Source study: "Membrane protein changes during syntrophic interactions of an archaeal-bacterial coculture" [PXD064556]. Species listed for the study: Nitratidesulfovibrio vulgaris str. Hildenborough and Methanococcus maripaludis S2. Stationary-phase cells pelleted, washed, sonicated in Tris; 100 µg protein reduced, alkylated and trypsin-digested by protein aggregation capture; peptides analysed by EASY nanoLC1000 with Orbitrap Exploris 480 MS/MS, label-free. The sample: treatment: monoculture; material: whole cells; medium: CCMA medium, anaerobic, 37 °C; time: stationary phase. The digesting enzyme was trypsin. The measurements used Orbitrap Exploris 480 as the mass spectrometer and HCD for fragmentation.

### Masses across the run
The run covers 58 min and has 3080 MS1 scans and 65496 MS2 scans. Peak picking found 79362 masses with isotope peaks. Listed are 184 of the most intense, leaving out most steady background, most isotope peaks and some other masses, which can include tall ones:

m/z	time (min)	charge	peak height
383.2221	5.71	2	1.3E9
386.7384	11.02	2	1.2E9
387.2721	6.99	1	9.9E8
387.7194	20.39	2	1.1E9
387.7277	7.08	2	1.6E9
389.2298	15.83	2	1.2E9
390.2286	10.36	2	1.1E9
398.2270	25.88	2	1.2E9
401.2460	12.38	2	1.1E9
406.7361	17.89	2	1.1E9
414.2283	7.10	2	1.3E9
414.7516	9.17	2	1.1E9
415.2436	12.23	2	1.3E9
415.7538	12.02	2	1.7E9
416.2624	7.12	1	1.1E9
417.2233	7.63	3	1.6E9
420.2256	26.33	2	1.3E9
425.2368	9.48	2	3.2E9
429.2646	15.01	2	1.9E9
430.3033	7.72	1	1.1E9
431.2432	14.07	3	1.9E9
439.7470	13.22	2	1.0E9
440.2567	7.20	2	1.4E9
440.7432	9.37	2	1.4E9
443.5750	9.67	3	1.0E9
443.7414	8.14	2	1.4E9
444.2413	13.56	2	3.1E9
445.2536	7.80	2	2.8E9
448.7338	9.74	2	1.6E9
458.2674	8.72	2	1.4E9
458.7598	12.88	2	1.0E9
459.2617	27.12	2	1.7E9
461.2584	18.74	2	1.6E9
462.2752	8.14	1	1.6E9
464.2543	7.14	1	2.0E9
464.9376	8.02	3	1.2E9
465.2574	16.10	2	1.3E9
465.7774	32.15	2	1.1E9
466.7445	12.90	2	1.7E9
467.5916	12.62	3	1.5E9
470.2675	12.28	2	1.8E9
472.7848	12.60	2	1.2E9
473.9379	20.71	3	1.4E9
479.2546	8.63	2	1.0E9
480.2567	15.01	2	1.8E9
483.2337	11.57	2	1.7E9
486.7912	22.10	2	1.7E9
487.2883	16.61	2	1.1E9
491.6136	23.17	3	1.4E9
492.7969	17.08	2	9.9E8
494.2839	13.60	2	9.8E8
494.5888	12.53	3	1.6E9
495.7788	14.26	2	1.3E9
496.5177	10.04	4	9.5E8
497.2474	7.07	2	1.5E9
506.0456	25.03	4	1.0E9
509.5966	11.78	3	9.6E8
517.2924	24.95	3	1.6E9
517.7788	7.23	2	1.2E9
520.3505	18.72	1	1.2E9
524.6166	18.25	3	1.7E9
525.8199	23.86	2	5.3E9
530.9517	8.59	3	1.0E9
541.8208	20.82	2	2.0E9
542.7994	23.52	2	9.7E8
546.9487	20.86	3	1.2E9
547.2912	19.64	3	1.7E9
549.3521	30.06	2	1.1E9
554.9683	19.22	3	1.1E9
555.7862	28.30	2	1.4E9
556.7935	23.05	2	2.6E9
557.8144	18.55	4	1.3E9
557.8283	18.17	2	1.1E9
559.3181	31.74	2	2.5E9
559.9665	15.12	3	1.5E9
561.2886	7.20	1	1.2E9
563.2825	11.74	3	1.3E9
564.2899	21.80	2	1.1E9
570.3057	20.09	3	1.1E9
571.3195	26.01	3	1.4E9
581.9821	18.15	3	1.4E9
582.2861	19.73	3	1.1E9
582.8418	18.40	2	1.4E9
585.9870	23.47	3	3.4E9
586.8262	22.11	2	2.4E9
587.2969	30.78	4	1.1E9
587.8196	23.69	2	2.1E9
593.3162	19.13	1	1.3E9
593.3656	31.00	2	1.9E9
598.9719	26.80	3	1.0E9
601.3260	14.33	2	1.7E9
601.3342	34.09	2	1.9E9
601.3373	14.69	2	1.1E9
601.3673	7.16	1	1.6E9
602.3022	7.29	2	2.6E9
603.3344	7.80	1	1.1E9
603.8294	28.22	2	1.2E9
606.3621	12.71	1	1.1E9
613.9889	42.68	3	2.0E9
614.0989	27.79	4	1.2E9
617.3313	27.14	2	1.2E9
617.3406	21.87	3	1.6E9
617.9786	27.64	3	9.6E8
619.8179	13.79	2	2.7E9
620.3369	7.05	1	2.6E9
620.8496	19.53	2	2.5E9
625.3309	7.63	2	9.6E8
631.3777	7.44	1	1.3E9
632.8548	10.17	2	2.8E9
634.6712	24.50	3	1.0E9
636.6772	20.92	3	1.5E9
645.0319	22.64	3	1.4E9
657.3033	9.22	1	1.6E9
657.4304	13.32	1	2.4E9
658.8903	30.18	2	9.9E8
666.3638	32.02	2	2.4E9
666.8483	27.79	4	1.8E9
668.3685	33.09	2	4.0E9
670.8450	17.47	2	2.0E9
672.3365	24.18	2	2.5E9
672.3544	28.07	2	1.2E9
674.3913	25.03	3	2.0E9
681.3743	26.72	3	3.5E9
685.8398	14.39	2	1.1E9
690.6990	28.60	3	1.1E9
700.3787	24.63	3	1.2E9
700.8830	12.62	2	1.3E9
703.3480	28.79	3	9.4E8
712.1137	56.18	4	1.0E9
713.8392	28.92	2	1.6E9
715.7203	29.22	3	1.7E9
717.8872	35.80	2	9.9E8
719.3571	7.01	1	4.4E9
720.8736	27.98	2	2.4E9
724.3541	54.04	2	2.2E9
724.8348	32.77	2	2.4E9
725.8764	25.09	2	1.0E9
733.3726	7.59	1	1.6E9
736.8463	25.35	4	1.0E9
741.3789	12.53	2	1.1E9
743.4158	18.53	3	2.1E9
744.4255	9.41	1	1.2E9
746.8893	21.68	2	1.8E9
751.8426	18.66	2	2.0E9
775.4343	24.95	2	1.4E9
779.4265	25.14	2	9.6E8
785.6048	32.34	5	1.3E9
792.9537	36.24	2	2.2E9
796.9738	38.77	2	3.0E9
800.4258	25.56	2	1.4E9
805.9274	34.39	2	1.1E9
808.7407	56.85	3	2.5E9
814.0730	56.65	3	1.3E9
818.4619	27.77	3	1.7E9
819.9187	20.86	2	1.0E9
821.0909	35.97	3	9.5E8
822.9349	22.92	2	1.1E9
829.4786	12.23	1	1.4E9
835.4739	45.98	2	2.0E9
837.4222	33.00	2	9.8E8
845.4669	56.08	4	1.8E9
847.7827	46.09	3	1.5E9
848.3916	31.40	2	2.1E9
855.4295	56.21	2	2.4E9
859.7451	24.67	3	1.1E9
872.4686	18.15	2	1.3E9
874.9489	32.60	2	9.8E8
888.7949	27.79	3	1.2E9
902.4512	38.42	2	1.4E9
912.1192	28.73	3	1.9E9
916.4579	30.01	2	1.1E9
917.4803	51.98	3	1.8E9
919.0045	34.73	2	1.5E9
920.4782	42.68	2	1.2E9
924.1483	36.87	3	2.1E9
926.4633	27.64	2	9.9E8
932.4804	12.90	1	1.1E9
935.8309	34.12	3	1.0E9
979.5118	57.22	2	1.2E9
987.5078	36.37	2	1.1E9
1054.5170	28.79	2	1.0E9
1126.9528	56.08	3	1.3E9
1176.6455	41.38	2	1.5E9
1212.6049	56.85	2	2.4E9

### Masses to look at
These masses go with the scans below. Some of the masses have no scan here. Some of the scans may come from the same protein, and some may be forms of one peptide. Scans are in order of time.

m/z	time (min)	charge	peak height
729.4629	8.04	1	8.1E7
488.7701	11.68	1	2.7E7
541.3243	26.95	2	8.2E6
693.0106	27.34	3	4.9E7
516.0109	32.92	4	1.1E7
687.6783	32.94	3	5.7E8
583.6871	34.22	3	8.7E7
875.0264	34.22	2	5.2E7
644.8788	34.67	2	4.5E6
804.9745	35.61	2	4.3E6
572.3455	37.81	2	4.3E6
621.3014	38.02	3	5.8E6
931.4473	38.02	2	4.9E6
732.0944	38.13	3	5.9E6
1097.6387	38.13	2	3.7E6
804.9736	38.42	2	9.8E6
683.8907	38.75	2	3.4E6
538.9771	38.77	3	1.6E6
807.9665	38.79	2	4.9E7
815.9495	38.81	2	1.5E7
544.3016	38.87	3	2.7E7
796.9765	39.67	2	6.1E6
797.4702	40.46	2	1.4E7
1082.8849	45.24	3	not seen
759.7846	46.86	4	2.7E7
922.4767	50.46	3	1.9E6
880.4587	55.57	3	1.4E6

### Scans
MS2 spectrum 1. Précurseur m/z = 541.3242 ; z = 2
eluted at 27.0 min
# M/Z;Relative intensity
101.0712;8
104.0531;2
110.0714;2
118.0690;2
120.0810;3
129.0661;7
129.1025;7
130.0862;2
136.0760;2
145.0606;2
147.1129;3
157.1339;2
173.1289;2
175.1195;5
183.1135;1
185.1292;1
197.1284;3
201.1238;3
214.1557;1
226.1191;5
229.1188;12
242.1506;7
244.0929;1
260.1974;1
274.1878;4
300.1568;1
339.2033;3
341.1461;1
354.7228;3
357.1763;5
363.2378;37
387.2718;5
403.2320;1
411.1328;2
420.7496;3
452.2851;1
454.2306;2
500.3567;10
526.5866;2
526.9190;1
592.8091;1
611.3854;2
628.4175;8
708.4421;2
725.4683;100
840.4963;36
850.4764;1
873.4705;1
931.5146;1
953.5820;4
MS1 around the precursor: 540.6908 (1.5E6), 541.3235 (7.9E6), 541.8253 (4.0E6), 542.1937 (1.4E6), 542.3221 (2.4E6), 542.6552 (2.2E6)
ID: GAIDPQLIVR
Confidence: firm, 99%
Protein: Elongation factor 1-alpha (tuf, Q6LXI1)
Fragment ions: a2 = 101.0712, b2 = 129.0661, AI-CO internal = 157.1339, y1 = 175.1195, AI internal = 185.1292, ID-CO internal = 201.1238, a3 = 214.1557, PQ internal = 226.1191, ID internal = 229.1188, b3 = 242.1506, y2 = 274.1878, AID internal = 300.1568, PQL internal = 339.2033, DPQ internal = 341.1461, y6-NH3++ = 354.7228, b4 = 357.1763, y6++ = 363.2378, y3 = 387.2718, y7++ = 420.7496, PQLI internal = 452.2851, b5 = 454.2306, y4 = 500.3567, y5-NH3 = 611.3854, y5 = 628.4175, y6-NH3 = 708.4421, y6 = 725.4683, y7 = 840.4963, y8 = 953.5820

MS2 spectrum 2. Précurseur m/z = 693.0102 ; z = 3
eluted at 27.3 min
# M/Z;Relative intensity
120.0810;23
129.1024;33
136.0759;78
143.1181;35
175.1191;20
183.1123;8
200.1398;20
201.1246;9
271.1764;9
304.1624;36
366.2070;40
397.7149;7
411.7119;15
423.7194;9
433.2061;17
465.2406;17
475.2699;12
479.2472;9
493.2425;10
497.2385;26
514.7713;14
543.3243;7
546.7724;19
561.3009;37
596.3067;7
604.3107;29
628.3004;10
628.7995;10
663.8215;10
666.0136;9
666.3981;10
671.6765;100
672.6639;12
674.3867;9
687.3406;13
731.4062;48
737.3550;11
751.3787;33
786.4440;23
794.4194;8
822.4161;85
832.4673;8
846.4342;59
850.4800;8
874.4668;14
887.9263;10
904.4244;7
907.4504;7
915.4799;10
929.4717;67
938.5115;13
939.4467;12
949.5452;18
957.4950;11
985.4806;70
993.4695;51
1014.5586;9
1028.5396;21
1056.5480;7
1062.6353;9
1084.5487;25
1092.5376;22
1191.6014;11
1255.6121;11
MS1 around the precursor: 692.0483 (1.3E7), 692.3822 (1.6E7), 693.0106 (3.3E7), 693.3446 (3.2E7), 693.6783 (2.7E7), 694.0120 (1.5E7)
ID: GK[Methyl]AGFEFAYVM[Oxidation]DGLKEER
Confidence: good, 90%
Protein: Elongation factor 1-alpha (tuf, Q6LXI1)
Fragment ions: Imm-F = 120.0810, Imm-Y = 136.0759, y1 = 175.1191, b2-NH3 = 183.1123, b2 = 200.1398, b3 = 271.1764, y2 = 304.1624, y6++ = 366.2070, b8++ = 411.7119, y7++ = 423.7194, y3 = 433.2061, y8-CH4SO++ = 465.2406, b5 = 475.2699, b9++ = 493.2425, y8++ = 497.2385, y9-CH4SO++ = 514.7713, y9++ = 546.7724, y4 = 561.3009, y10-CH4SO++ = 596.3067, b6 = 604.3107, y10++ = 628.3004, y10++ M+1 = 628.7995, y11++ = 663.8215, prec-CH4SO+++ = 671.6765, y5 = 674.3867, y6 = 731.4062, y12++ = 737.3550, b7 = 751.3787, a8 = 794.4194, b8 = 822.4161, y7 = 846.4342, y8-CH4SO = 929.4717, y16++ = 939.4467, b9 = 985.4806, y8 = 993.4695, y9-CH4SO = 1028.5396, a10 = 1056.5480, b10 = 1084.5487, y9 = 1092.5376, y10-CH4SO = 1191.6014, y10 = 1255.6121

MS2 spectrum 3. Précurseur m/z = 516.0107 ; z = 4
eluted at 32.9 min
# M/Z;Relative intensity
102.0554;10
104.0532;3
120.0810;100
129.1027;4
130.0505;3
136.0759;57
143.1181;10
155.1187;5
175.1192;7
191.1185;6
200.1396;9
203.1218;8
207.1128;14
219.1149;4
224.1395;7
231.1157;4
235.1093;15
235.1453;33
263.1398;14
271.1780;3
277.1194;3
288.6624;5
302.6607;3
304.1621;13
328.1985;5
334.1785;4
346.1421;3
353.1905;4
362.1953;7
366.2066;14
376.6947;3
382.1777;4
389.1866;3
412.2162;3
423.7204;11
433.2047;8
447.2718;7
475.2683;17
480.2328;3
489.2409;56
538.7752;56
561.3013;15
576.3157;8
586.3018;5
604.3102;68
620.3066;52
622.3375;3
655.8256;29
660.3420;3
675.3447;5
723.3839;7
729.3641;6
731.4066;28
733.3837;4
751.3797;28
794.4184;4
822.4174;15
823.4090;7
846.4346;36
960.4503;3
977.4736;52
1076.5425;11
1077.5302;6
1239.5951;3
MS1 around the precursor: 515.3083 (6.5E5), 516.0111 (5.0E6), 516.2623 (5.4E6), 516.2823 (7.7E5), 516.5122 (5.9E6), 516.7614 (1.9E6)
Relative to scan 2, this peptide measures about 16.00 Da lighter. The peaks in common include scan 2's y1, y2, y3, y4, y6, y6++, y7 and y7++. Shifted by that mass, divided by the ion's charge: scan 2's y8 to 977.4736, y8++ to 489.2409, y9 to 1076.5425, y9++ to 538.7752, y10++ to 620.3066.
ID: GK[Methyl]AGFEFAYVMDGLKEER
Confidence: good, 90%
Protein: Elongation factor 1-alpha (tuf, Q6LXI1)
Fragment ions: Imm-E = 102.0554, Imm-M = 104.0532, Imm-F = 120.0810, Imm-Y = 136.0759, y1 = 175.1192, FA-CO internal = 191.1185, b2 = 200.1396, VM-CO internal = 203.1218, AY-CO internal = 207.1128, FA internal = 219.1149, VM internal = 231.1157, AY internal = 235.1093, YV-CO internal = 235.1453, YV internal = 263.1398, b3 = 271.1780, FE internal = 277.1194, b6++ = 302.6607, y2 = 304.1621, b4 = 328.1985, AYV internal = 334.1785, VMD internal = 346.1421, y6++ = 366.2066, FAY internal = 382.1777, y7++ = 423.7204, y3 = 433.2047, a5 = 447.2718, b5 = 475.2683, y8-H2O++ = 480.2328, y8++ = 489.2409, y9++ = 538.7752, y4 = 561.3013, a6 = 576.3157, b6-H2O = 586.3018, b6 = 604.3102, y10++ = 620.3066, y11++ = 655.8256, a7 = 723.3839, y12++ = 729.3641, y6 = 731.4066, b7 = 751.3797, a8 = 794.4184, b8 = 822.4174, y7 = 846.4346, y8-NH3 = 960.4503, y8 = 977.4736, y9 = 1076.5425

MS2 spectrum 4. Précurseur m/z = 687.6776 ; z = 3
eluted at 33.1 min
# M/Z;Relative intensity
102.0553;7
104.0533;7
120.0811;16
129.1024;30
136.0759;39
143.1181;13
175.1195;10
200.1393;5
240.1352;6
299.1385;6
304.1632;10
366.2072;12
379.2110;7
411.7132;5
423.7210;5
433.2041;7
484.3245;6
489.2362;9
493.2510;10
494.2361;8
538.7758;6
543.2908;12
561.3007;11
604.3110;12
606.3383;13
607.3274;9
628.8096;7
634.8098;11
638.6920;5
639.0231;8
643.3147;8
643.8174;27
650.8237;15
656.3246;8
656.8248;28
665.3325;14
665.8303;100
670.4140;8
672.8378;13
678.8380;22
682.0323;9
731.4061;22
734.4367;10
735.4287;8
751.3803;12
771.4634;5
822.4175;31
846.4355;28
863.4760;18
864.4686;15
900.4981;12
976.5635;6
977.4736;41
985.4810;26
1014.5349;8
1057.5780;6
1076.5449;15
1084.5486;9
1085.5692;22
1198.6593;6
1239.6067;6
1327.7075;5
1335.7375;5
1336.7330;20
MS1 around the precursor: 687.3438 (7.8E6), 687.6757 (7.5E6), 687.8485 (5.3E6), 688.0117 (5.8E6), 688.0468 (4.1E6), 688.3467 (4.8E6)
Same neutral mass as scan 3, in a different charge state and at about the same time. Shared peaks include that scan's y6, y6++, y7, y7++, y8, y8++, y9 and y9++.
ID: GK[Methyl]AGFEFAYVMDGLKEER
Confidence: fair, 75%
Other candidates: GKAGFE[Methyl]FAYVMDGLKEER [speculative, 10%]
These differ only in where the modification sits.
Protein: Elongation factor 1-alpha (tuf, Q6LXI1)
Fragment ions (first sequence): Imm-E = 102.0553, Imm-M = 104.0533, Imm-F = 120.0811, Imm-Y = 136.0759, y1 = 175.1195, b2 = 200.1393, y2 = 304.1632, y6++ = 366.2072, b8++ = 411.7132, y7++ = 423.7210, y3 = 433.2041, y8++ = 489.2362, y9++ = 538.7758, y4-H2O = 543.2908, y4 = 561.3007, b6 = 604.3110, y6 = 731.4061, b7 = 751.3803, b8 = 822.4175, y7 = 846.4355, y8 = 977.4736, b9 = 985.4810, y9 = 1076.5449, b10 = 1084.5486, y10 = 1239.6067

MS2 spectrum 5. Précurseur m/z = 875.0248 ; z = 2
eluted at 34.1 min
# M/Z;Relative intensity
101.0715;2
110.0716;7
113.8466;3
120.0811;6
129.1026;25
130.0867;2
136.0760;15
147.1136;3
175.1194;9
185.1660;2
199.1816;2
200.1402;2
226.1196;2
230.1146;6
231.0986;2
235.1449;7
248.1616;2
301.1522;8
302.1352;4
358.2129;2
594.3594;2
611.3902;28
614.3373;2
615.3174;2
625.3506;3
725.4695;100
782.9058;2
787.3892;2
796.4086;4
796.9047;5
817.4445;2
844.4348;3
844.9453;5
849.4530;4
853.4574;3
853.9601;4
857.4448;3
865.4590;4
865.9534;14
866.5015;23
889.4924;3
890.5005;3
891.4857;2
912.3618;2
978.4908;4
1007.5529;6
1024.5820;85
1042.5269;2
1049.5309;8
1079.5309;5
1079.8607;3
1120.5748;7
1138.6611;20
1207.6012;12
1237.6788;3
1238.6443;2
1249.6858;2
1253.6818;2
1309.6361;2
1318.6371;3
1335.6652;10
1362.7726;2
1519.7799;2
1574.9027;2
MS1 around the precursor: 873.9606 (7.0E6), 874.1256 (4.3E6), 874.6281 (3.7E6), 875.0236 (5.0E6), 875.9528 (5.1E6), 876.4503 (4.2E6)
Compared with scan 1, this peptide measures about 667.40 Da heavier. The peaks in common include scan 1's y1 and y6. Shifted by that mass: scan 1's b4 to 1024.5820 (b10 here).
ID: RLLLDGGAIDPQLIVR
Confidence: good, 90%
Protein: Elongation factor 1-alpha (tuf, Q6LXI1)
Fragment ions: Imm-Q = 101.0715, y1 = 175.1194, PQ internal = 226.1196, b5-NH3 = 594.3594, b5 = 611.3902, b12++ = 625.3506, y6 = 725.4695, b10-NH3 = 1007.5529, b10 = 1024.5820, y11 = 1138.6611, b12 = 1249.6858, y12 = 1253.6818, b13 = 1362.7726

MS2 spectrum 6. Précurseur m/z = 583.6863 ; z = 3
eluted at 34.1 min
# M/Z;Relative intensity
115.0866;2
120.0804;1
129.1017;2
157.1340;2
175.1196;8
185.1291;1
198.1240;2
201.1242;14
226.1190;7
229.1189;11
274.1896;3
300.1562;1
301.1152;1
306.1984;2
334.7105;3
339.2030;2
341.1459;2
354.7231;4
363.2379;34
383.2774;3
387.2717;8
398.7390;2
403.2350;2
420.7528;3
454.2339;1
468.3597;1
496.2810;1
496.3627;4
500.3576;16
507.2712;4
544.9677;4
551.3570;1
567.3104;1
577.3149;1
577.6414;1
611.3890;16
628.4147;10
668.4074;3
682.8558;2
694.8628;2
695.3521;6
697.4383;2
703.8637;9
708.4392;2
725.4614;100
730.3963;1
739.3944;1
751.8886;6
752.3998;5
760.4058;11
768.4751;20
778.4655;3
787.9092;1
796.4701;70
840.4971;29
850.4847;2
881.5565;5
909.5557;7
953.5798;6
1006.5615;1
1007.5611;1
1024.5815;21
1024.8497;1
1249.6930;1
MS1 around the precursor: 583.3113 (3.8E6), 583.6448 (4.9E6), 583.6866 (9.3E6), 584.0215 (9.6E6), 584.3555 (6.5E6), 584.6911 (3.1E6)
The same neutral mass as scan 5, at another charge and at about the same time. Shared peaks include that scan's b5, b10, b12 and y1.
ID: RLLLDGGAIDPQLIVR
Confidence: firm, 99%
Protein: Elongation factor 1-alpha (tuf, Q6LXI1)
Fragment ions: AI-CO internal = 157.1340, y1 = 175.1196, AI internal = 185.1291, PQ-CO internal = 198.1240, LD-CO internal = 201.1242, PQ internal = 226.1190, LD internal = 229.1189, y2 = 274.1896, AID internal = 300.1562, DGGA internal = 301.1152, b5++ = 306.1984, b6++ = 334.7105, PQL internal = 339.2030, DPQ internal = 341.1459, y6-NH3++ = 354.7231, y6++ = 363.2379, b3 = 383.2774, y3 = 387.2717, b8++ = 398.7390, y7++ = 420.7528, IDPQ internal = 454.2339, b4 = 496.3627, y4 = 500.3576, PQLIV internal = 551.3570, b5 = 611.3890, y5 = 628.4147, b6 = 668.4074, y6-NH3 = 708.4392, a8 = 768.4751, b8-H2O = 778.4655, b8 = 796.4701, y7 = 840.4971, a9 = 881.5565, b9 = 909.5557, y8 = 953.5798, b10-NH3 = 1007.5611, b10 = 1024.5815, b12 = 1249.6930

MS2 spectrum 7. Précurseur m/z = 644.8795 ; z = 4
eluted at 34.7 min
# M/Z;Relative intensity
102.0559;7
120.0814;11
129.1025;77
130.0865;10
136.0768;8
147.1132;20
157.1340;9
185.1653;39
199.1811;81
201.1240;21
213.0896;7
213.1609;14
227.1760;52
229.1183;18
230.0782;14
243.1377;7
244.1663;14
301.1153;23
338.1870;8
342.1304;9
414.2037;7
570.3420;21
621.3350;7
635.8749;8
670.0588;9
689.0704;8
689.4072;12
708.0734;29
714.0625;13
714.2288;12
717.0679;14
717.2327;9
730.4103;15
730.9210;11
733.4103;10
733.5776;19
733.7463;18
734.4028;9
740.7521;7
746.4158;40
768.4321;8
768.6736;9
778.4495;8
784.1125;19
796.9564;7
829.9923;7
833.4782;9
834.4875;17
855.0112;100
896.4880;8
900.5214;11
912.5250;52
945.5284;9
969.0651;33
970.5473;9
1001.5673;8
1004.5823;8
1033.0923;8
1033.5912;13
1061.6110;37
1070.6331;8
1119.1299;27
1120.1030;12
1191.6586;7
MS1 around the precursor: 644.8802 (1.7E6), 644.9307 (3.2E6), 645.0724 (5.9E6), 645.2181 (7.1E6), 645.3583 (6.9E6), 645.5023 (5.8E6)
ID: LLLDGGAIDPQLIVRLRKEAEEK
Confidence: good, 90%
Protein: Elongation factor 1-alpha (tuf, Q6LXI1)
Fragment ions: Imm-E = 102.0559, y1-H2O = 129.1025, y1-NH3 = 130.0865, y1 = 147.1132, IV-CO internal = 185.1653, a2 = 199.1811, LD-CO internal = 201.1240, DP internal = 213.0896, IV internal = 213.1609, b2 = 227.1760, LD internal = 229.1183, DGG internal = 230.0782, DGGA internal = 301.1153, y14+++ = 570.3420, y17+++ = 670.0588, y18+++ = 689.0704, y18+++ M+1 = 689.4072, y19+++ = 708.0734, y20+++ = 746.4158, y21+++ = 784.1125, y14++ = 855.0112, y15++ = 912.5250, y16++ = 969.0651, y17++ = 1004.5823, y18++ = 1033.0923, y18++ M+1 = 1033.5912, y19++ = 1061.6110, y20++ = 1119.1299

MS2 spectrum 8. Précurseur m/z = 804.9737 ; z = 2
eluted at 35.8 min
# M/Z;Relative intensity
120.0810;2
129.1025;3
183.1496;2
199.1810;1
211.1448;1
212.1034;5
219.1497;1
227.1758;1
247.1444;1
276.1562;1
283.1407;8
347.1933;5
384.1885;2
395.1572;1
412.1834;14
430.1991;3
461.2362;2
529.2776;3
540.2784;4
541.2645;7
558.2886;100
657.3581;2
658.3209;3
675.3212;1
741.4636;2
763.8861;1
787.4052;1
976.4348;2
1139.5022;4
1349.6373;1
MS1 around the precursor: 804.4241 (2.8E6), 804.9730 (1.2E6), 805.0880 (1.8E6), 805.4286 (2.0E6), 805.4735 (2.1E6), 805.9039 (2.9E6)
ID: LLLDGGAIDP[Oxidation]QLIVR
Confidence: speculative, 35%
Protein: Elongation factor 1-alpha (tuf, Q6LXI1), if the peptide is right
Fragment ions: a2 = 199.1810, b2 = 227.1758, y6 = 741.4636

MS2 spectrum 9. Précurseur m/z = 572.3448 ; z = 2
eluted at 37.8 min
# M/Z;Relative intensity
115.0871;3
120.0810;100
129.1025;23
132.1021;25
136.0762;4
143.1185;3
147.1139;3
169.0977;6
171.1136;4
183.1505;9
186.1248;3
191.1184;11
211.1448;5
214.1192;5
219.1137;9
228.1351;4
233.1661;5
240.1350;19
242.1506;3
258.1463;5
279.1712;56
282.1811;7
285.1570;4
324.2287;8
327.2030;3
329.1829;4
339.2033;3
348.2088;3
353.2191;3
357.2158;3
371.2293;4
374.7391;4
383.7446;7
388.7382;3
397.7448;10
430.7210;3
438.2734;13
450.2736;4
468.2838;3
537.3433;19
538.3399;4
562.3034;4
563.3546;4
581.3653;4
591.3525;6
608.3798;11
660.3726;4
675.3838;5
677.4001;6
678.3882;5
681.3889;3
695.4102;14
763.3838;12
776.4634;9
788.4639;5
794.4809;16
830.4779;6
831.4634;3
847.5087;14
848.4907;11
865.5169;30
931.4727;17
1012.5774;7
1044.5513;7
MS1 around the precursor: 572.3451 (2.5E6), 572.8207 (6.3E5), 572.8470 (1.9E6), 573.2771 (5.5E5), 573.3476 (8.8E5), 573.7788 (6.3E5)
ID: EKPILNVAFI
Confidence: firm, 98%
Protein: Elongation factor 1-alpha (tuf, Q6LXI1)
Fragment ions: Imm-F = 120.0810, y1 = 132.1021, VA-CO internal = 143.1185, VA internal = 171.1136, PI-CO internal = 183.1505, NV-CO internal = 186.1248, AF-CO internal = 191.1184, PI internal = 211.1448, NV internal = 214.1192, AF internal = 219.1137, LN internal = 228.1351, b2-H2O = 240.1350, b2 = 258.1463, y2 = 279.1712, b5-H2O++ = 282.1811, NVA internal = 285.1570, PIL internal = 324.2287, a3 = 327.2030, b6-H2O++ = 339.2033, b6++ = 348.2088, b7-H2O++ = 388.7382, b7++ = 397.7448, PILN internal = 438.2734, b4-H2O = 450.2736, b4 = 468.2838, PILNV internal = 537.3433, b5-H2O = 563.3546, b5 = 581.3653, PILNVA internal = 608.3798, b6-H2O = 677.4001, b6-NH3 = 678.3882, b6 = 695.4102, b7-H2O = 776.4634, b7 = 794.4809, b8-H2O = 847.5087, b8-NH3 = 848.4907, b8 = 865.5169, b9 = 1012.5774

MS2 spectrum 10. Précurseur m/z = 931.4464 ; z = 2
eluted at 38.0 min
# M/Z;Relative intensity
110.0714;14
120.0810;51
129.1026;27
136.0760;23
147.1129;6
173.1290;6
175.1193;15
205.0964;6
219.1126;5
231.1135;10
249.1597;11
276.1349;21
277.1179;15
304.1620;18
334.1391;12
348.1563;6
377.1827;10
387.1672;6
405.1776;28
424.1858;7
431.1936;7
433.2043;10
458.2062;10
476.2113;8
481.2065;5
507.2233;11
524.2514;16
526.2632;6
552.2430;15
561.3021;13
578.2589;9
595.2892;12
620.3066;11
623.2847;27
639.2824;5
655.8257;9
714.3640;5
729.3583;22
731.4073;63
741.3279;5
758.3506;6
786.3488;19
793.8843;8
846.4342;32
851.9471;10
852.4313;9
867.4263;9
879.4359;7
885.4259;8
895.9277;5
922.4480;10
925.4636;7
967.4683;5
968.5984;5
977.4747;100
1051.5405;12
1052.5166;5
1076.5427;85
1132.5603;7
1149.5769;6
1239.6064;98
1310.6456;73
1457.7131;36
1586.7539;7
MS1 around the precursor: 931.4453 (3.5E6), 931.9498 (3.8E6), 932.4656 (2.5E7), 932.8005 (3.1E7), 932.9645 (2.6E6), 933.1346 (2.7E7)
Against scan 3, this peptide measures about 199.14 Da lighter. Shared peaks include scan 3's y4, y6, y7, y8, y9, y10++, y11++ and y12++. Shifted by that mass: scan 3's b5 to 276.1349 (b3 here), b6 to 405.1776 (b4 here), b7 to 552.2430 (b5 here), b8 to 623.2847 (b6 here).
ID: AGFEFAYVMDGLKEER
Confidence: firm, 99%
Protein: Elongation factor 1-alpha (tuf, Q6LXI1)
Fragment ions: Imm-F = 120.0810, Imm-Y = 136.0760, y1 = 175.1193, GF internal = 205.0964, FA internal = 219.1126, b3 = 276.1349, FE internal = 277.1179, y2 = 304.1620, GFE internal = 334.1391, EFA internal = 348.1563, a4 = 377.1827, b4-H2O = 387.1672, b4 = 405.1776, FEF internal = 424.1858, y3 = 433.2043, GFEF internal = 481.2065, a5 = 524.2514, b5 = 552.2430, y4 = 561.3021, a6 = 595.2892, y10++ = 620.3066, b6 = 623.2847, y11++ = 655.8257, y12++ = 729.3583, y6 = 731.4073, a7 = 758.3506, b7 = 786.3488, y13++ = 793.8843, y7 = 846.4342, y15++ = 895.9277, prec-H2O++ = 922.4480, y8 = 977.4747, y9 = 1076.5427, y10 = 1239.6064, y11 = 1310.6456, y12 = 1457.7131, y13 = 1586.7539

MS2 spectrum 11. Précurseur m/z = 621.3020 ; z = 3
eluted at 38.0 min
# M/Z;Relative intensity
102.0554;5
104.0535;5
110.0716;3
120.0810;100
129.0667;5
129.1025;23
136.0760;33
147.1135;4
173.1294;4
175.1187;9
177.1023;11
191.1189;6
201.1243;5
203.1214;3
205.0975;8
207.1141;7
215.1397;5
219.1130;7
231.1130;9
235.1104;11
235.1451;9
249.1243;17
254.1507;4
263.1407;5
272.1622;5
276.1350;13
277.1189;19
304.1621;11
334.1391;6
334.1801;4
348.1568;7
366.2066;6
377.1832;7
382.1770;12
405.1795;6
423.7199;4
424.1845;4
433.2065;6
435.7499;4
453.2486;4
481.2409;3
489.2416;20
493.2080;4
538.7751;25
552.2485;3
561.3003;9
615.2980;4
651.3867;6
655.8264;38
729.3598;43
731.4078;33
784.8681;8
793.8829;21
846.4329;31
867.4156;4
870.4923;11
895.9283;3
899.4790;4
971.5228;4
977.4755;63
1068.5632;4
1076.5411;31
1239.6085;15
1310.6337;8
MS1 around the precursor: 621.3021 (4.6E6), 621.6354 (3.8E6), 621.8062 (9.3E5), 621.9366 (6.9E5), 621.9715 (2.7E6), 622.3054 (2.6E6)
The same neutral mass as scan 10, in a different charge state and at about the same time. The peaks in common include that scan's y8, y9, y10, y11, y11++, y12++, y13++ and y15++.
ID: AGFEFAYVMDGLKEER
Confidence: firm, 99%
Protein: Elongation factor 1-alpha (tuf, Q6LXI1)
Fragment ions: Imm-E = 102.0554, Imm-M = 104.0535, Imm-F = 120.0810, b2 = 129.0667, Imm-Y = 136.0760, y1 = 175.1187, GF-CO internal = 177.1023, FA-CO internal = 191.1189, GF internal = 205.0975, AY-CO internal = 207.1141, FA internal = 219.1130, AY internal = 235.1104, YV-CO internal = 235.1451, FE-CO internal = 249.1243, YV internal = 263.1407, b3 = 276.1350, FE internal = 277.1189, y2 = 304.1621, GFE internal = 334.1391, EFA internal = 348.1568, y6++ = 366.2066, a4 = 377.1832, FAY internal = 382.1770, b4 = 405.1795, y7++ = 423.7199, FEF internal = 424.1845, y3 = 433.2065, y8++ = 489.2416, y9++ = 538.7751, b5 = 552.2485, y4 = 561.3003, prec-H2O+++ = 615.2980, y11++ = 655.8264, y12++ = 729.3598, y6 = 731.4078, y13++ = 793.8829, y7 = 846.4329, y14++ = 867.4156, y15++ = 895.9283, y8 = 977.4755, y9 = 1076.5411, y10 = 1239.6085, y11 = 1310.6337

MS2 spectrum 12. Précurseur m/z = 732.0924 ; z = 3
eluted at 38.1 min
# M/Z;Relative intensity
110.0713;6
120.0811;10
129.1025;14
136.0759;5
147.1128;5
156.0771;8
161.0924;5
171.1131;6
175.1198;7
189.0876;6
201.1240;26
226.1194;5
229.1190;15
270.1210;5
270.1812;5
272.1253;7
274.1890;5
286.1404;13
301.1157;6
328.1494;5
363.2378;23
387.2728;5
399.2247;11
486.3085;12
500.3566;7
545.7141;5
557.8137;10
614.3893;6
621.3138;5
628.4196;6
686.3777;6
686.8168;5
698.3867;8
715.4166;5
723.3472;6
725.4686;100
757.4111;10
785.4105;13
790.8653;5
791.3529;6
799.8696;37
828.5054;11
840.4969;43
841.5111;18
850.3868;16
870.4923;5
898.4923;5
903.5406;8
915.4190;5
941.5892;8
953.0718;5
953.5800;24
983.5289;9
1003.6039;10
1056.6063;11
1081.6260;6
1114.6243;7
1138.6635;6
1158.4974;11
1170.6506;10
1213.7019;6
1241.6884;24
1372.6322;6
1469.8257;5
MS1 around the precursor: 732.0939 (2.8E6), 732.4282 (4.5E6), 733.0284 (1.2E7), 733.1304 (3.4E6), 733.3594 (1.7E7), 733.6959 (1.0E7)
Relative to scan 6, this peptide measures about 445.22 Da heavier. The peaks in common include that scan's y1, y2, y3, y4, y5, y6++, y7 and y8. Shifted by that mass: scan 6's b3 to 828.5054 (b8 here), b4 to 941.5892 (b9 here), b5 to 1056.6063 (b10 here), b8 to 1241.6884 (b13 here).
ID: STTVGRLLLDGGAIDPQLIVR
Confidence: firm, 99%
Protein: Elongation factor 1-alpha (tuf, Q6LXI1)
Fragment ions: a2 = 161.0924, y1 = 175.1198, b2 = 189.0876, TV internal = 201.1240, PQ internal = 226.1194, LD internal = 229.1190, b3-H2O = 272.1253, y2 = 274.1890, LDG internal = 286.1404, DGGA internal = 301.1157, y6++ = 363.2378, y3 = 387.2728, LLDG internal = 399.2247, y4 = 500.3566, y5 = 628.4196, b7-NH3 = 698.3867, b7 = 715.4166, y6 = 725.4686, b8 = 828.5054, y7 = 840.4969, y17++ = 903.5406, b9 = 941.5892, y18++ = 953.0718, y8 = 953.5800, y19++ = 1003.6039, b10 = 1056.6063, y11 = 1138.6635, b12 = 1170.6506, a13 = 1213.7019, b13 = 1241.6884

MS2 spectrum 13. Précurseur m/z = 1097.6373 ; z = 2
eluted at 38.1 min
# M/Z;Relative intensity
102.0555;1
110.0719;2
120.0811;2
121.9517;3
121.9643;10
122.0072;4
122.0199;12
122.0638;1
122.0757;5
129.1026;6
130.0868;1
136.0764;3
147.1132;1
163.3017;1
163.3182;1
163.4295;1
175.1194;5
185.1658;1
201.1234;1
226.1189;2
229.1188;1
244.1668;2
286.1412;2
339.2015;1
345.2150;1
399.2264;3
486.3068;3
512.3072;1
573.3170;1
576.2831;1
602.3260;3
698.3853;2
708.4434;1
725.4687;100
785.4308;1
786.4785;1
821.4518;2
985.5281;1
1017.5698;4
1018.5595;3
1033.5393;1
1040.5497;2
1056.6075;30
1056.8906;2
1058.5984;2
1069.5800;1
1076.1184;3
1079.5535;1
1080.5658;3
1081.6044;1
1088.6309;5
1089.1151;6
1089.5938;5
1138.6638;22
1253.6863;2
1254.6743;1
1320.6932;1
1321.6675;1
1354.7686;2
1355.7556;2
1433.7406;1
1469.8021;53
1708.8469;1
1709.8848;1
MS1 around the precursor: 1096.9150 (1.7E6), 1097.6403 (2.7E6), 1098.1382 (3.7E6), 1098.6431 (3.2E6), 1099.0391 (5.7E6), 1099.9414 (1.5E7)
The same neutral mass as scan 12, in a different charge state and at about the same time. Recurring here: scan 12's b10, y1, y6 and y11.
ID: STTVGRLLLDGGAIDPQLIVR
Confidence: good, 90%
Protein: Elongation factor 1-alpha (tuf, Q6LXI1)
Fragment ions: y1 = 175.1194, TV internal = 201.1234, PQ internal = 226.1189, LD internal = 229.1188, LDG internal = 286.1412, PQL internal = 339.2015, LLDG internal = 399.2264, b6 = 602.3260, b7-NH3 = 698.3853, y6-NH3 = 708.4434, y6 = 725.4687, b10 = 1056.6075, prec-H2O++ = 1088.6309, prec-NH3++ = 1089.1151, y11 = 1138.6638, y12 = 1253.6863, b14 = 1354.7686, b15 = 1469.8021

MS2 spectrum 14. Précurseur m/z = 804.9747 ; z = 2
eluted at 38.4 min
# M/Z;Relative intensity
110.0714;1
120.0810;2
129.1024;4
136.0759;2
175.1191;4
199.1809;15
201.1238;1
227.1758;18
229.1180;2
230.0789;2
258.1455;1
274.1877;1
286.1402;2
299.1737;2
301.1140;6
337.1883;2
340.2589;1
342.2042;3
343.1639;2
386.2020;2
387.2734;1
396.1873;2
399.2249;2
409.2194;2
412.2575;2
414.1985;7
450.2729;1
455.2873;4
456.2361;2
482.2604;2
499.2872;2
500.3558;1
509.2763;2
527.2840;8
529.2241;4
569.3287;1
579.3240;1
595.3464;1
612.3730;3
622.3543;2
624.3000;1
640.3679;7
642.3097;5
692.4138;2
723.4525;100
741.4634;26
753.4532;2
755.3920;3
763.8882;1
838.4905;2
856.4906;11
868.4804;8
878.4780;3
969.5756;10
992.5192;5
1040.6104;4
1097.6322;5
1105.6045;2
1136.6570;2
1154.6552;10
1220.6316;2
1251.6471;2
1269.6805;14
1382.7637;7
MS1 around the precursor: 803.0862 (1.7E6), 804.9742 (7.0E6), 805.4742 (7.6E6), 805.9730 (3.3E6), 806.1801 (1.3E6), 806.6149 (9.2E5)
Relative to scan 6, this peptide measures about 140.10 Da lighter. Recurring here: scan 6's y1, y2, y3 and y4.
ID: LLLDGGAIDP[Oxidation]QLIVR
Confidence: fair, 75%
Protein: Elongation factor 1-alpha (tuf, Q6LXI1), if the peptide is right
Fragment ions: y1 = 175.1191, a2 = 199.1809, LD-CO internal = 201.1238, b2 = 227.1758, LD internal = 229.1180, DGG internal = 230.0789, y2 = 274.1877, LDG internal = 286.1402, GGAI internal = 299.1737, DGGA internal = 301.1140, b3 = 340.2589, LLD internal = 342.2042, LDGG internal = 343.1639, y3 = 387.2734, LLDG internal = 399.2249, b4 = 455.2873, y4 = 500.3558, b6 = 569.3287, a7 = 612.3730, b7-H2O = 622.3543, b7 = 640.3679, y6 = 741.4634, b8 = 753.4532, y7 = 856.4906, b9 = 868.4804, y8 = 969.5756, y9 = 1040.6104, y10 = 1097.6322, y11 = 1154.6552, y12 = 1269.6805, y13 = 1382.7637

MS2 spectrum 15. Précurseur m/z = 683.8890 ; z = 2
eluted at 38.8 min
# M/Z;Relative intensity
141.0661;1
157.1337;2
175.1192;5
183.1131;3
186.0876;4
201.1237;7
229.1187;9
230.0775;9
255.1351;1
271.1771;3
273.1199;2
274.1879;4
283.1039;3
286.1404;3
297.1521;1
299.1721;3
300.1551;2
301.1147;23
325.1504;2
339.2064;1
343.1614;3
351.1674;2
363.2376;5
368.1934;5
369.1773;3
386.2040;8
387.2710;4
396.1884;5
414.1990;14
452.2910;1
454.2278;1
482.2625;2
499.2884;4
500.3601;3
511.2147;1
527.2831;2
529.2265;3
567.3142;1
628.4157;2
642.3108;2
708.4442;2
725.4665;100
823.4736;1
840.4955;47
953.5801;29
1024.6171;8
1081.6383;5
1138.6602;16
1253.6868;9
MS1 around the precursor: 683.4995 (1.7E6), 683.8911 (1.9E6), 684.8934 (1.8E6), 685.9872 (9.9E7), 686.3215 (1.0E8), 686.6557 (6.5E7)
Relative to scan 1, this peptide measures about 285.13 Da heavier. Recurring here: scan 1's y2, y3, y4, y5, y6, y6++, y7 and y8. Shifted by that mass: that scan's b2 to 414.1990 (b5 here), b3 to 527.2831 (b6 here), b4 to 642.3108 (b7 here).
ID: LDGGAIDPQLIVR
Confidence: firm, 99%
Protein: Elongation factor 1-alpha (tuf, Q6LXI1)
Fragment ions: y1 = 175.1192, GGA internal = 186.0876, a2 = 201.1237, b2 = 229.1187, DGG internal = 230.0775, y2 = 274.1879, b3 = 286.1404, GGAI internal = 299.1721, AID internal = 300.1551, DGGA internal = 301.1147, b4-H2O = 325.1504, b4 = 343.1614, y6++ = 363.2376, a5 = 386.2040, y3 = 387.2710, b5-H2O = 396.1884, b5 = 414.1990, PQLI internal = 452.2910, IDPQ internal = 454.2278, a6 = 499.2884, y4 = 500.3601, b6 = 527.2831, y5 = 628.4157, b7 = 642.3108, y6-NH3 = 708.4442, y6 = 725.4665, y7-NH3 = 823.4736, y7 = 840.4955, y8 = 953.5801, y9 = 1024.6171, y10 = 1081.6383, y11 = 1138.6602, y12 = 1253.6868

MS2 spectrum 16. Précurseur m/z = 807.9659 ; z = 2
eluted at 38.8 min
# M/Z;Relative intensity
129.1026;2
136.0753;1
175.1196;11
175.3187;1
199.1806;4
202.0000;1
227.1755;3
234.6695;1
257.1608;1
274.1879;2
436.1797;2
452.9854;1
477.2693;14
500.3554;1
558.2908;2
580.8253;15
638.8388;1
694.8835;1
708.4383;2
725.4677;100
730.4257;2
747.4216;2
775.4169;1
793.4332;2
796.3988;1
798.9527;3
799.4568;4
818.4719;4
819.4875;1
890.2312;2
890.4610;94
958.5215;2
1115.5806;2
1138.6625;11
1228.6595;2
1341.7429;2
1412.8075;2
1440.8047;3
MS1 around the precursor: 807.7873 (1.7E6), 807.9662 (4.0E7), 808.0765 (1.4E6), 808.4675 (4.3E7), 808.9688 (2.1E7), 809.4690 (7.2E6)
Compared with scan 5, this peptide measures about 134.12 Da lighter. The peaks in common include that scan's y1, y6 and y11. Moved by the same mass: that scan's b5 to 477.2693 (b4 here), b10 to 890.4610 (b9 here), b12 to 1115.5806 (b11 here), b13 to 1228.6595 (b12 here).
ID: LLLDGGAIDPQLIVR, carrying a sodium ion in place of a proton (+21.982 Da) at an undetermined site
Confidence: good, 90%
Protein: Elongation factor 1-alpha (tuf, Q6LXI1)
Fragment ions: y1 = 175.1196, a2 = 199.1806, b2 = 227.1755, y2-NH3 = 257.1608, y2 = 274.1879, b4 = 477.2693, y4 = 500.3554, y13++ = 694.8835, y6-NH3 = 708.4383, y6 = 725.4677, prec-H2O++ = 798.9527, prec-NH3++ = 799.4568, b9 = 890.4610, b11 = 1115.5806, y11 = 1138.6625, b12 = 1228.6595, b13 = 1341.7429, a14 = 1412.8075, b14 = 1440.8047

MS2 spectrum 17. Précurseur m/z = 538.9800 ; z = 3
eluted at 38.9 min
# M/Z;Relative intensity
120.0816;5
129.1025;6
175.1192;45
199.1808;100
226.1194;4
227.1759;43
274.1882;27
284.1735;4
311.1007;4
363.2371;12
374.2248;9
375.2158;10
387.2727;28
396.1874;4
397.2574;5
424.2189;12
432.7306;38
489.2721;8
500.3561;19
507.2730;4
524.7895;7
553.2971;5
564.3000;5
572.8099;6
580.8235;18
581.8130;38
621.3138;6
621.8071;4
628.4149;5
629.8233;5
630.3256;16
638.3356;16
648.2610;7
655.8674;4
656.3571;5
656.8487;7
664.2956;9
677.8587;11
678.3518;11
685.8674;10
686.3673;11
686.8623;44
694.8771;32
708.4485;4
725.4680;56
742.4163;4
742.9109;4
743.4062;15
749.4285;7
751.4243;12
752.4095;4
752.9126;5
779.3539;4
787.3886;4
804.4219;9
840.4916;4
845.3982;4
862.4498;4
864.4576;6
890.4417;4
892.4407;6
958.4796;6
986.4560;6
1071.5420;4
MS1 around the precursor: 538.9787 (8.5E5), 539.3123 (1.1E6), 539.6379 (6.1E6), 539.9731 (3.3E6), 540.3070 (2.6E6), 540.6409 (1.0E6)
The same neutral mass as scan 16, in a different charge state and at about the same time. A modification may sit on another residue here, which would move the fragments between the two sites. Shared peaks include that scan's b2, y1, y2, y4, y6 and y13++.
ID: LLLDGGAIDPQLIVR with a sodium ion in place of a proton (+21.982 Da); the site is not settled
Confidence: good, 90%
Protein: Elongation factor 1-alpha (tuf, Q6LXI1)
Fragment ions: y1 = 175.1192, a2 = 199.1808, PQ internal = 226.1194, b2 = 227.1759, y2 = 274.1882, y6++ = 363.2371, y3 = 387.2727, y4 = 500.3561, y11++ = 580.8235, y5 = 628.4149, y12-NH3++ = 629.8233, y12++ = 638.3356, y13-H2O++ = 685.8674, y13-NH3++ = 686.3673, y13++ = 694.8771, y6-NH3 = 708.4485, y6 = 725.4680, y14-H2O++ = 742.4163, y14-NH3++ = 742.9109, y14++ = 751.4243

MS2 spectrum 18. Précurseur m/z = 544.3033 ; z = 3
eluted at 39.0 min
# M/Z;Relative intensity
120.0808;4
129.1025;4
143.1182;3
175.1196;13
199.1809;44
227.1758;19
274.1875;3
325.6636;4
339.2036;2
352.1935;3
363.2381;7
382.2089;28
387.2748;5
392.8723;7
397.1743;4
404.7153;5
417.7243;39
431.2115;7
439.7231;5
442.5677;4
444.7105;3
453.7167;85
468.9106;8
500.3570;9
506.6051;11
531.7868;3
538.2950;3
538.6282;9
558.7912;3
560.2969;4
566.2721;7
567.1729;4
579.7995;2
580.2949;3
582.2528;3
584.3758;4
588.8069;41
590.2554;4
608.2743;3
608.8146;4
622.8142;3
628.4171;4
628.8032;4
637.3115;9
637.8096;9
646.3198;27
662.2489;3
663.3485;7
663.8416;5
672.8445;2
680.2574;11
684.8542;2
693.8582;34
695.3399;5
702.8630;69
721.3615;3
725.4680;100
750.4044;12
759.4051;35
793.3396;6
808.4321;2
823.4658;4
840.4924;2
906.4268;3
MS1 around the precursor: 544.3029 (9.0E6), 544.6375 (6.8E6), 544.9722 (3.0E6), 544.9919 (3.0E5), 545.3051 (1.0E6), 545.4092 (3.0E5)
Compared with scan 17, this peptide measures about 15.97 Da heavier. Recurring here: that scan's b2, y1, y2, y3, y4, y5, y6 and y6++. Moved by the same mass, divided by the ion's charge: scan 17's y11++ to 588.8069, y12++ to 646.3198, y13++ to 702.8630, y14++ to 759.4051.
ID: LLLDGGAIDPQLIVR + a calcium ion in place of two protons (+37.947 Da) (site open)
Confidence: good, 90%
Protein: Elongation factor 1-alpha (tuf, Q6LXI1)
Fragment ions: y1 = 175.1196, a2 = 199.1809, b2 = 227.1758, y2 = 274.1875, PQL internal = 339.2036, y6++ = 363.2381, y3 = 387.2748, y7-NH3++ = 431.2115, y7++ = 439.7231, y13+++ = 468.9106, y4 = 500.3570, y14+++ = 506.6051, y9++ = 531.7868, prec-H2O+++ = 538.2950, prec-NH3+++ = 538.6282, y10++ = 560.2969, y11-H2O++ = 579.7995, y11-NH3++ = 580.2949, y11++ = 588.8069, y5 = 628.4171, y12-H2O++ = 637.3115, y12-NH3++ = 637.8096, y12++ = 646.3198, y13-H2O++ = 693.8582, y13++ = 702.8630, y6 = 725.4680, y14-H2O++ = 750.4044, y14++ = 759.4051, b9 = 906.4268

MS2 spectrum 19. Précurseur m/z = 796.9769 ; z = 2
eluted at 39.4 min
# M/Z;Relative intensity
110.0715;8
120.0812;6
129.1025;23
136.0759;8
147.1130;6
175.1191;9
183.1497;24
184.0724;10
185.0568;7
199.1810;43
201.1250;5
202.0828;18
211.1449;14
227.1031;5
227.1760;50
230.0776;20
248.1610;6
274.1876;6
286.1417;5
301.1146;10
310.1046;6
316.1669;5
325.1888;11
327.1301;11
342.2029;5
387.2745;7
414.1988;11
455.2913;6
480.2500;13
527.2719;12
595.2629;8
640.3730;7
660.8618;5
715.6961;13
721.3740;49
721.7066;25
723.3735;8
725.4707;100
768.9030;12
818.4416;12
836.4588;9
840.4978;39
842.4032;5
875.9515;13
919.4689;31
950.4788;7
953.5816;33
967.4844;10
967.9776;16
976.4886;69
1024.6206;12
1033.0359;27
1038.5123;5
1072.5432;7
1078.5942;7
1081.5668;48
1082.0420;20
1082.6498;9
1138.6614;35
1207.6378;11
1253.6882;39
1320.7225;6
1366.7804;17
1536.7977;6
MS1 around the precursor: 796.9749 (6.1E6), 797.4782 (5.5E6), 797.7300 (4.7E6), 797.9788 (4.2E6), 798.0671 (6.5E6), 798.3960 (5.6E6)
Against scan 16, the neutral mass is about 21.98 Da lighter. Shared peaks include scan 16's b2, y1, y2, y6 and y11. Moved by the same mass: scan 16's b4 to 455.2913.
ID: LLLDGGAIDPQLIVR
Confidence: firm, 99%
Protein: Elongation factor 1-alpha (tuf, Q6LXI1)
Fragment ions: y1 = 175.1191, a2 = 199.1810, b2 = 227.1760, DGG internal = 230.0776, y2 = 274.1876, LDG internal = 286.1417, DGGA internal = 301.1146, LLD internal = 342.2029, y3 = 387.2745, b4 = 455.2913, b7 = 640.3730, y6 = 725.4707, y7 = 840.4978, y8 = 953.5816, y9 = 1024.6206, y11 = 1138.6614, y12 = 1253.6882, y13 = 1366.7804

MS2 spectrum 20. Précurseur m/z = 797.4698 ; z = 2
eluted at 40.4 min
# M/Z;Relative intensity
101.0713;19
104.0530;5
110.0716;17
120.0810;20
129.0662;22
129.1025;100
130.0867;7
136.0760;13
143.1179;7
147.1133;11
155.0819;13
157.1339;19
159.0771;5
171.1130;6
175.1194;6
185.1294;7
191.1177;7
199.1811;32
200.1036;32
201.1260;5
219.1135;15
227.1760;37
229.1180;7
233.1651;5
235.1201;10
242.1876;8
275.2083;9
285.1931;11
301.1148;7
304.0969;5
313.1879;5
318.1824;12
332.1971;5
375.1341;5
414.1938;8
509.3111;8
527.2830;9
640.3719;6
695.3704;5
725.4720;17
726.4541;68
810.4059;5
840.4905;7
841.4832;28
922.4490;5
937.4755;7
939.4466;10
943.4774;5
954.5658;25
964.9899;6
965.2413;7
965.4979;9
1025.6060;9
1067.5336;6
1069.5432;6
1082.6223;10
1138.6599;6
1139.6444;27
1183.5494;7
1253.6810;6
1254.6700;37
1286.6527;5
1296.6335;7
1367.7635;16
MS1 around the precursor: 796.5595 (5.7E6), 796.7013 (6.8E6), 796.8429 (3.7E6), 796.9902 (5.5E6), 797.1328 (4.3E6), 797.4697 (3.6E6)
Relative to scan 19, the neutral mass is about 0.99 Da heavier. Shared peaks include that scan's b2, b7 and y1. Shifted by that mass: scan 19's y6 to 726.4541, y7 to 841.4832, y8 to 954.5658, y9 to 1025.6060, y11 to 1139.6444.
ID: LLLDGGAIDPQ[Deamidated]LIVR
Confidence: good, 90%
Protein: Elongation factor 1-alpha (tuf, Q6LXI1)
Fragment ions: y1 = 175.1194, a2 = 199.1811, b2 = 227.1760, DGGA internal = 301.1148, b7 = 640.3719, y6 = 726.4541, y7 = 841.4832, y8 = 954.5658, y9 = 1025.6060, y10 = 1082.6223, y11 = 1139.6444, y12 = 1254.6700, y13 = 1367.7635

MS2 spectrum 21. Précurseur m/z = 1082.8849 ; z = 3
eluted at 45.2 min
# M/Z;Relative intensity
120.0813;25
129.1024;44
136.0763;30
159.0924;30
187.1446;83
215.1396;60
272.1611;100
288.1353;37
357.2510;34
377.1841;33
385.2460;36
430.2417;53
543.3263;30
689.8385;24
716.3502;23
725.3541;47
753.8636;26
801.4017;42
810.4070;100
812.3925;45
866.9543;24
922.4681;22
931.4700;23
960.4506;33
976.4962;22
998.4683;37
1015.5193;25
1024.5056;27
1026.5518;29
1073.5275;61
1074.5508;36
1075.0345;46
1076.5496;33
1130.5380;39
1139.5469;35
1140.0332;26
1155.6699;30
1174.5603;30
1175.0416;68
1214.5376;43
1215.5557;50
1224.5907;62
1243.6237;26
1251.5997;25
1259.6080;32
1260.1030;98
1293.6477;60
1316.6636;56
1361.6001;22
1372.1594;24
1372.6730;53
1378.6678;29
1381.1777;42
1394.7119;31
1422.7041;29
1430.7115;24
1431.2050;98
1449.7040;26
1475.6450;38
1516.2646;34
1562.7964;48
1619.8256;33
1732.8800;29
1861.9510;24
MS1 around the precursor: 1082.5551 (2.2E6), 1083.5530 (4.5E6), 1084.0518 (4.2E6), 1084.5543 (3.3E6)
ID: TLGISQLAVAINKM[Oxidation]DTVNFSEADYNEMKK
Confidence: good, 90%
Protein: a variant or close relative of Elongation factor 1-alpha (tuf, Q6LXI1)
Fragment ions: Imm-F = 120.0813, y1-H2O = 129.1024, Imm-Y = 136.0763, a2 = 187.1446, b2 = 215.1396, b3 = 272.1611, a4 = 357.2510, b4 = 385.2460, y6 = 812.3925, y8 = 998.4683, y10 = 1214.5376, y11 = 1361.6001, y25-H2O++ = 1422.7041, y12 = 1475.6450

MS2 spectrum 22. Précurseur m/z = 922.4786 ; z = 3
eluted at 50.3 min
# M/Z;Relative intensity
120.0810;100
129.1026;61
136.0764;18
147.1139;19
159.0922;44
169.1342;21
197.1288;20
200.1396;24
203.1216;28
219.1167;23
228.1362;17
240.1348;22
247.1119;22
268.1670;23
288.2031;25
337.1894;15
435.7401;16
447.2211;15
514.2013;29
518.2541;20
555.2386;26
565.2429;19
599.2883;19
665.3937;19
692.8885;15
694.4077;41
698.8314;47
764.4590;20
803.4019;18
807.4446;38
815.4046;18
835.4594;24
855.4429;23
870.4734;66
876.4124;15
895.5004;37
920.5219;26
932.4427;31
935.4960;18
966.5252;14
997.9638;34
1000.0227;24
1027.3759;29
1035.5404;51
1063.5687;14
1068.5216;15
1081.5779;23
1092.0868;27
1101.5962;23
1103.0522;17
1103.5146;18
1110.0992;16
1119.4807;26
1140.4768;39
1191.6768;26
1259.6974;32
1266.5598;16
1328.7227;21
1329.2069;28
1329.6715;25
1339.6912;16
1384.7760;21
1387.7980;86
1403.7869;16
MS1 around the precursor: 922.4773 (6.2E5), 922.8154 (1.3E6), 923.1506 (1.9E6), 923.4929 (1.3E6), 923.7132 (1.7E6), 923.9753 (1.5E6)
ID: M[Oxidation]VGFNPDNINFIPVASLLGDNVFKK
Confidence: good, 90%
Protein: a variant or close relative of Elongation factor 1-alpha (tuf, Q6LXI1)
Fragment ions: Imm-F = 120.0810, y1-H2O = 129.1026, y1 = 147.1139, a2 = 219.1167, b3-CH4SO = 240.1348, b2 = 247.1119, PVA internal = 268.1670, b5 = 565.2429, y13++ = 694.4077, y7 = 807.4446, y8 = 920.5219, y20-H2O++ = 1092.0868, y11 = 1191.6768, y13 = 1387.7980

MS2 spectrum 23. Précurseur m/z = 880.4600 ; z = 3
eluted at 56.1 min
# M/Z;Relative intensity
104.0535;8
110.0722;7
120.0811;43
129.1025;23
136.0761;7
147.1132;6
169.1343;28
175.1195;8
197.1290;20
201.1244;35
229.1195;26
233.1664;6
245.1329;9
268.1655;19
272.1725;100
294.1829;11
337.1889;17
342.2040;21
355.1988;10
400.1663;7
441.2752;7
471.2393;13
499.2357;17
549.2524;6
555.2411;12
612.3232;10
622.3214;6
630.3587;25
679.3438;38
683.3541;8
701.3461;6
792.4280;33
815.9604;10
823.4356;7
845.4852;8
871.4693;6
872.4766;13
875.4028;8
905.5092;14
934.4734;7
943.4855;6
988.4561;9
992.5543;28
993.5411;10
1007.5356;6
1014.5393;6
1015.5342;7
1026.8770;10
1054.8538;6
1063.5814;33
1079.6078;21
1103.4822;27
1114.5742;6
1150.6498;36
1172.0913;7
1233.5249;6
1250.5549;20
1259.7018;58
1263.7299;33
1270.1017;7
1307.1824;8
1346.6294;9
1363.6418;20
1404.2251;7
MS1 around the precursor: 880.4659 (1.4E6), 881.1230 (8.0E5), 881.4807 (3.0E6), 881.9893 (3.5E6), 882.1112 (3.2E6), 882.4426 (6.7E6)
ID: MVGFNP[Oxidation]DNINFIPVASLLGDNVFK via the M+2 peak
Confidence: fair, 75%
Other candidates: M[Oxidation]VGFNPDNINFIPVASLLGDNVFK via the M+2 peak [speculative, 10%]
These differ only in where the modification sits.
Protein: a variant or close relative of Elongation factor 1-alpha (tuf, Q6LXI1)
Fragment ions (first sequence): Imm-M = 104.0535, Imm-F = 120.0811, y1-H2O = 129.1025, y1 = 147.1132, y3++ = 197.1290, PVA internal = 268.1655, y2 = 294.1829, PVAS internal = 355.1988, b5 = 549.2524, y5 = 622.3214, y12++ = 630.3587, y6 = 679.3438, y7 = 792.4280, y8 = 905.5092, y10 = 1063.5814, y12 = 1259.7018

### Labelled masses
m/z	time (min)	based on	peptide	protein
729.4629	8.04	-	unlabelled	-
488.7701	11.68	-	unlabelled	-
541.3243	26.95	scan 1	GAIDPQLIVR	tuf
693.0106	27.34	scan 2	GK[Methyl]AGFEFAYVM[Oxidation]DGLKEER	tuf
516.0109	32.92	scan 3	GK[Methyl]AGFEFAYVMDGLKEER	tuf
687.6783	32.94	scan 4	GK[Methyl]AGFEFAYVMDGLKEER (site uncertain)	tuf
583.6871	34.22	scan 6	RLLLDGGAIDPQLIVR	tuf
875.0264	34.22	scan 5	RLLLDGGAIDPQLIVR	tuf
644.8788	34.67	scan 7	LLLDGGAIDPQLIVRLRKEAEEK	tuf
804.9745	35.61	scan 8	LLLDGGAIDP[Oxidation]QLIVR (only a guess)	tuf, if the peptide is right
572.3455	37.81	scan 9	EKPILNVAFI	tuf
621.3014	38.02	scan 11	AGFEFAYVMDGLKEER	tuf
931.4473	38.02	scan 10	AGFEFAYVMDGLKEER	tuf
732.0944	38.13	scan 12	STTVGRLLLDGGAIDPQLIVR	tuf
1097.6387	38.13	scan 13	STTVGRLLLDGGAIDPQLIVR	tuf
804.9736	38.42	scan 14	LLLDGGAIDP[Oxidation]QLIVR (uncertain)	tuf, if the peptide is right
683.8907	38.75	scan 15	LDGGAIDPQLIVR	tuf
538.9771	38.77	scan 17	LLLDGGAIDPQLIVR with a sodium ion in place of a proton (+21.982 Da); the site is not settled	tuf
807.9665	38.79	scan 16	LLLDGGAIDPQLIVR with a sodium ion in place of a proton (+21.982 Da) (unlocalised)	tuf
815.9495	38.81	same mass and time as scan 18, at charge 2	LLLDGGAIDPQLIVR and a calcium ion in place of two protons (+37.947 Da), position not fixed by the fragments	tuf
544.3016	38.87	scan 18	LLLDGGAIDPQLIVR + a calcium ion in place of two protons (+37.947 Da) (site open)	tuf
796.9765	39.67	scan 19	LLLDGGAIDPQLIVR	tuf
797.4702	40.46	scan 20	LLLDGGAIDPQ[Deamidated]LIVR	tuf
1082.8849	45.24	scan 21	TLGISQLAVAINKM[Oxidation]DTVNFSEADYNEMKK	a variant or close relative of tuf
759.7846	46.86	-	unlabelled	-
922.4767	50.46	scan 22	M[Oxidation]VGFNPDNINFIPVASLLGDNVFKK	a variant or close relative of tuf
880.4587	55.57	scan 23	MVGFNP[Oxidation]DNINFIPVASLLGDNVFK via the M+2 peak (site uncertain)	a variant or close relative of tuf

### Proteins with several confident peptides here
- Scans 1, 2, 3, 4, 5, 6, 7, 9, 10, 11, 12, 13, 15, 16, 17, 18, 19, 20, 21, 22 and 23: 12 peptides of Elongation factor 1-alpha (tuf, Q6LXI1) or of its close relatives. Scans 8 and 14 may belong here too.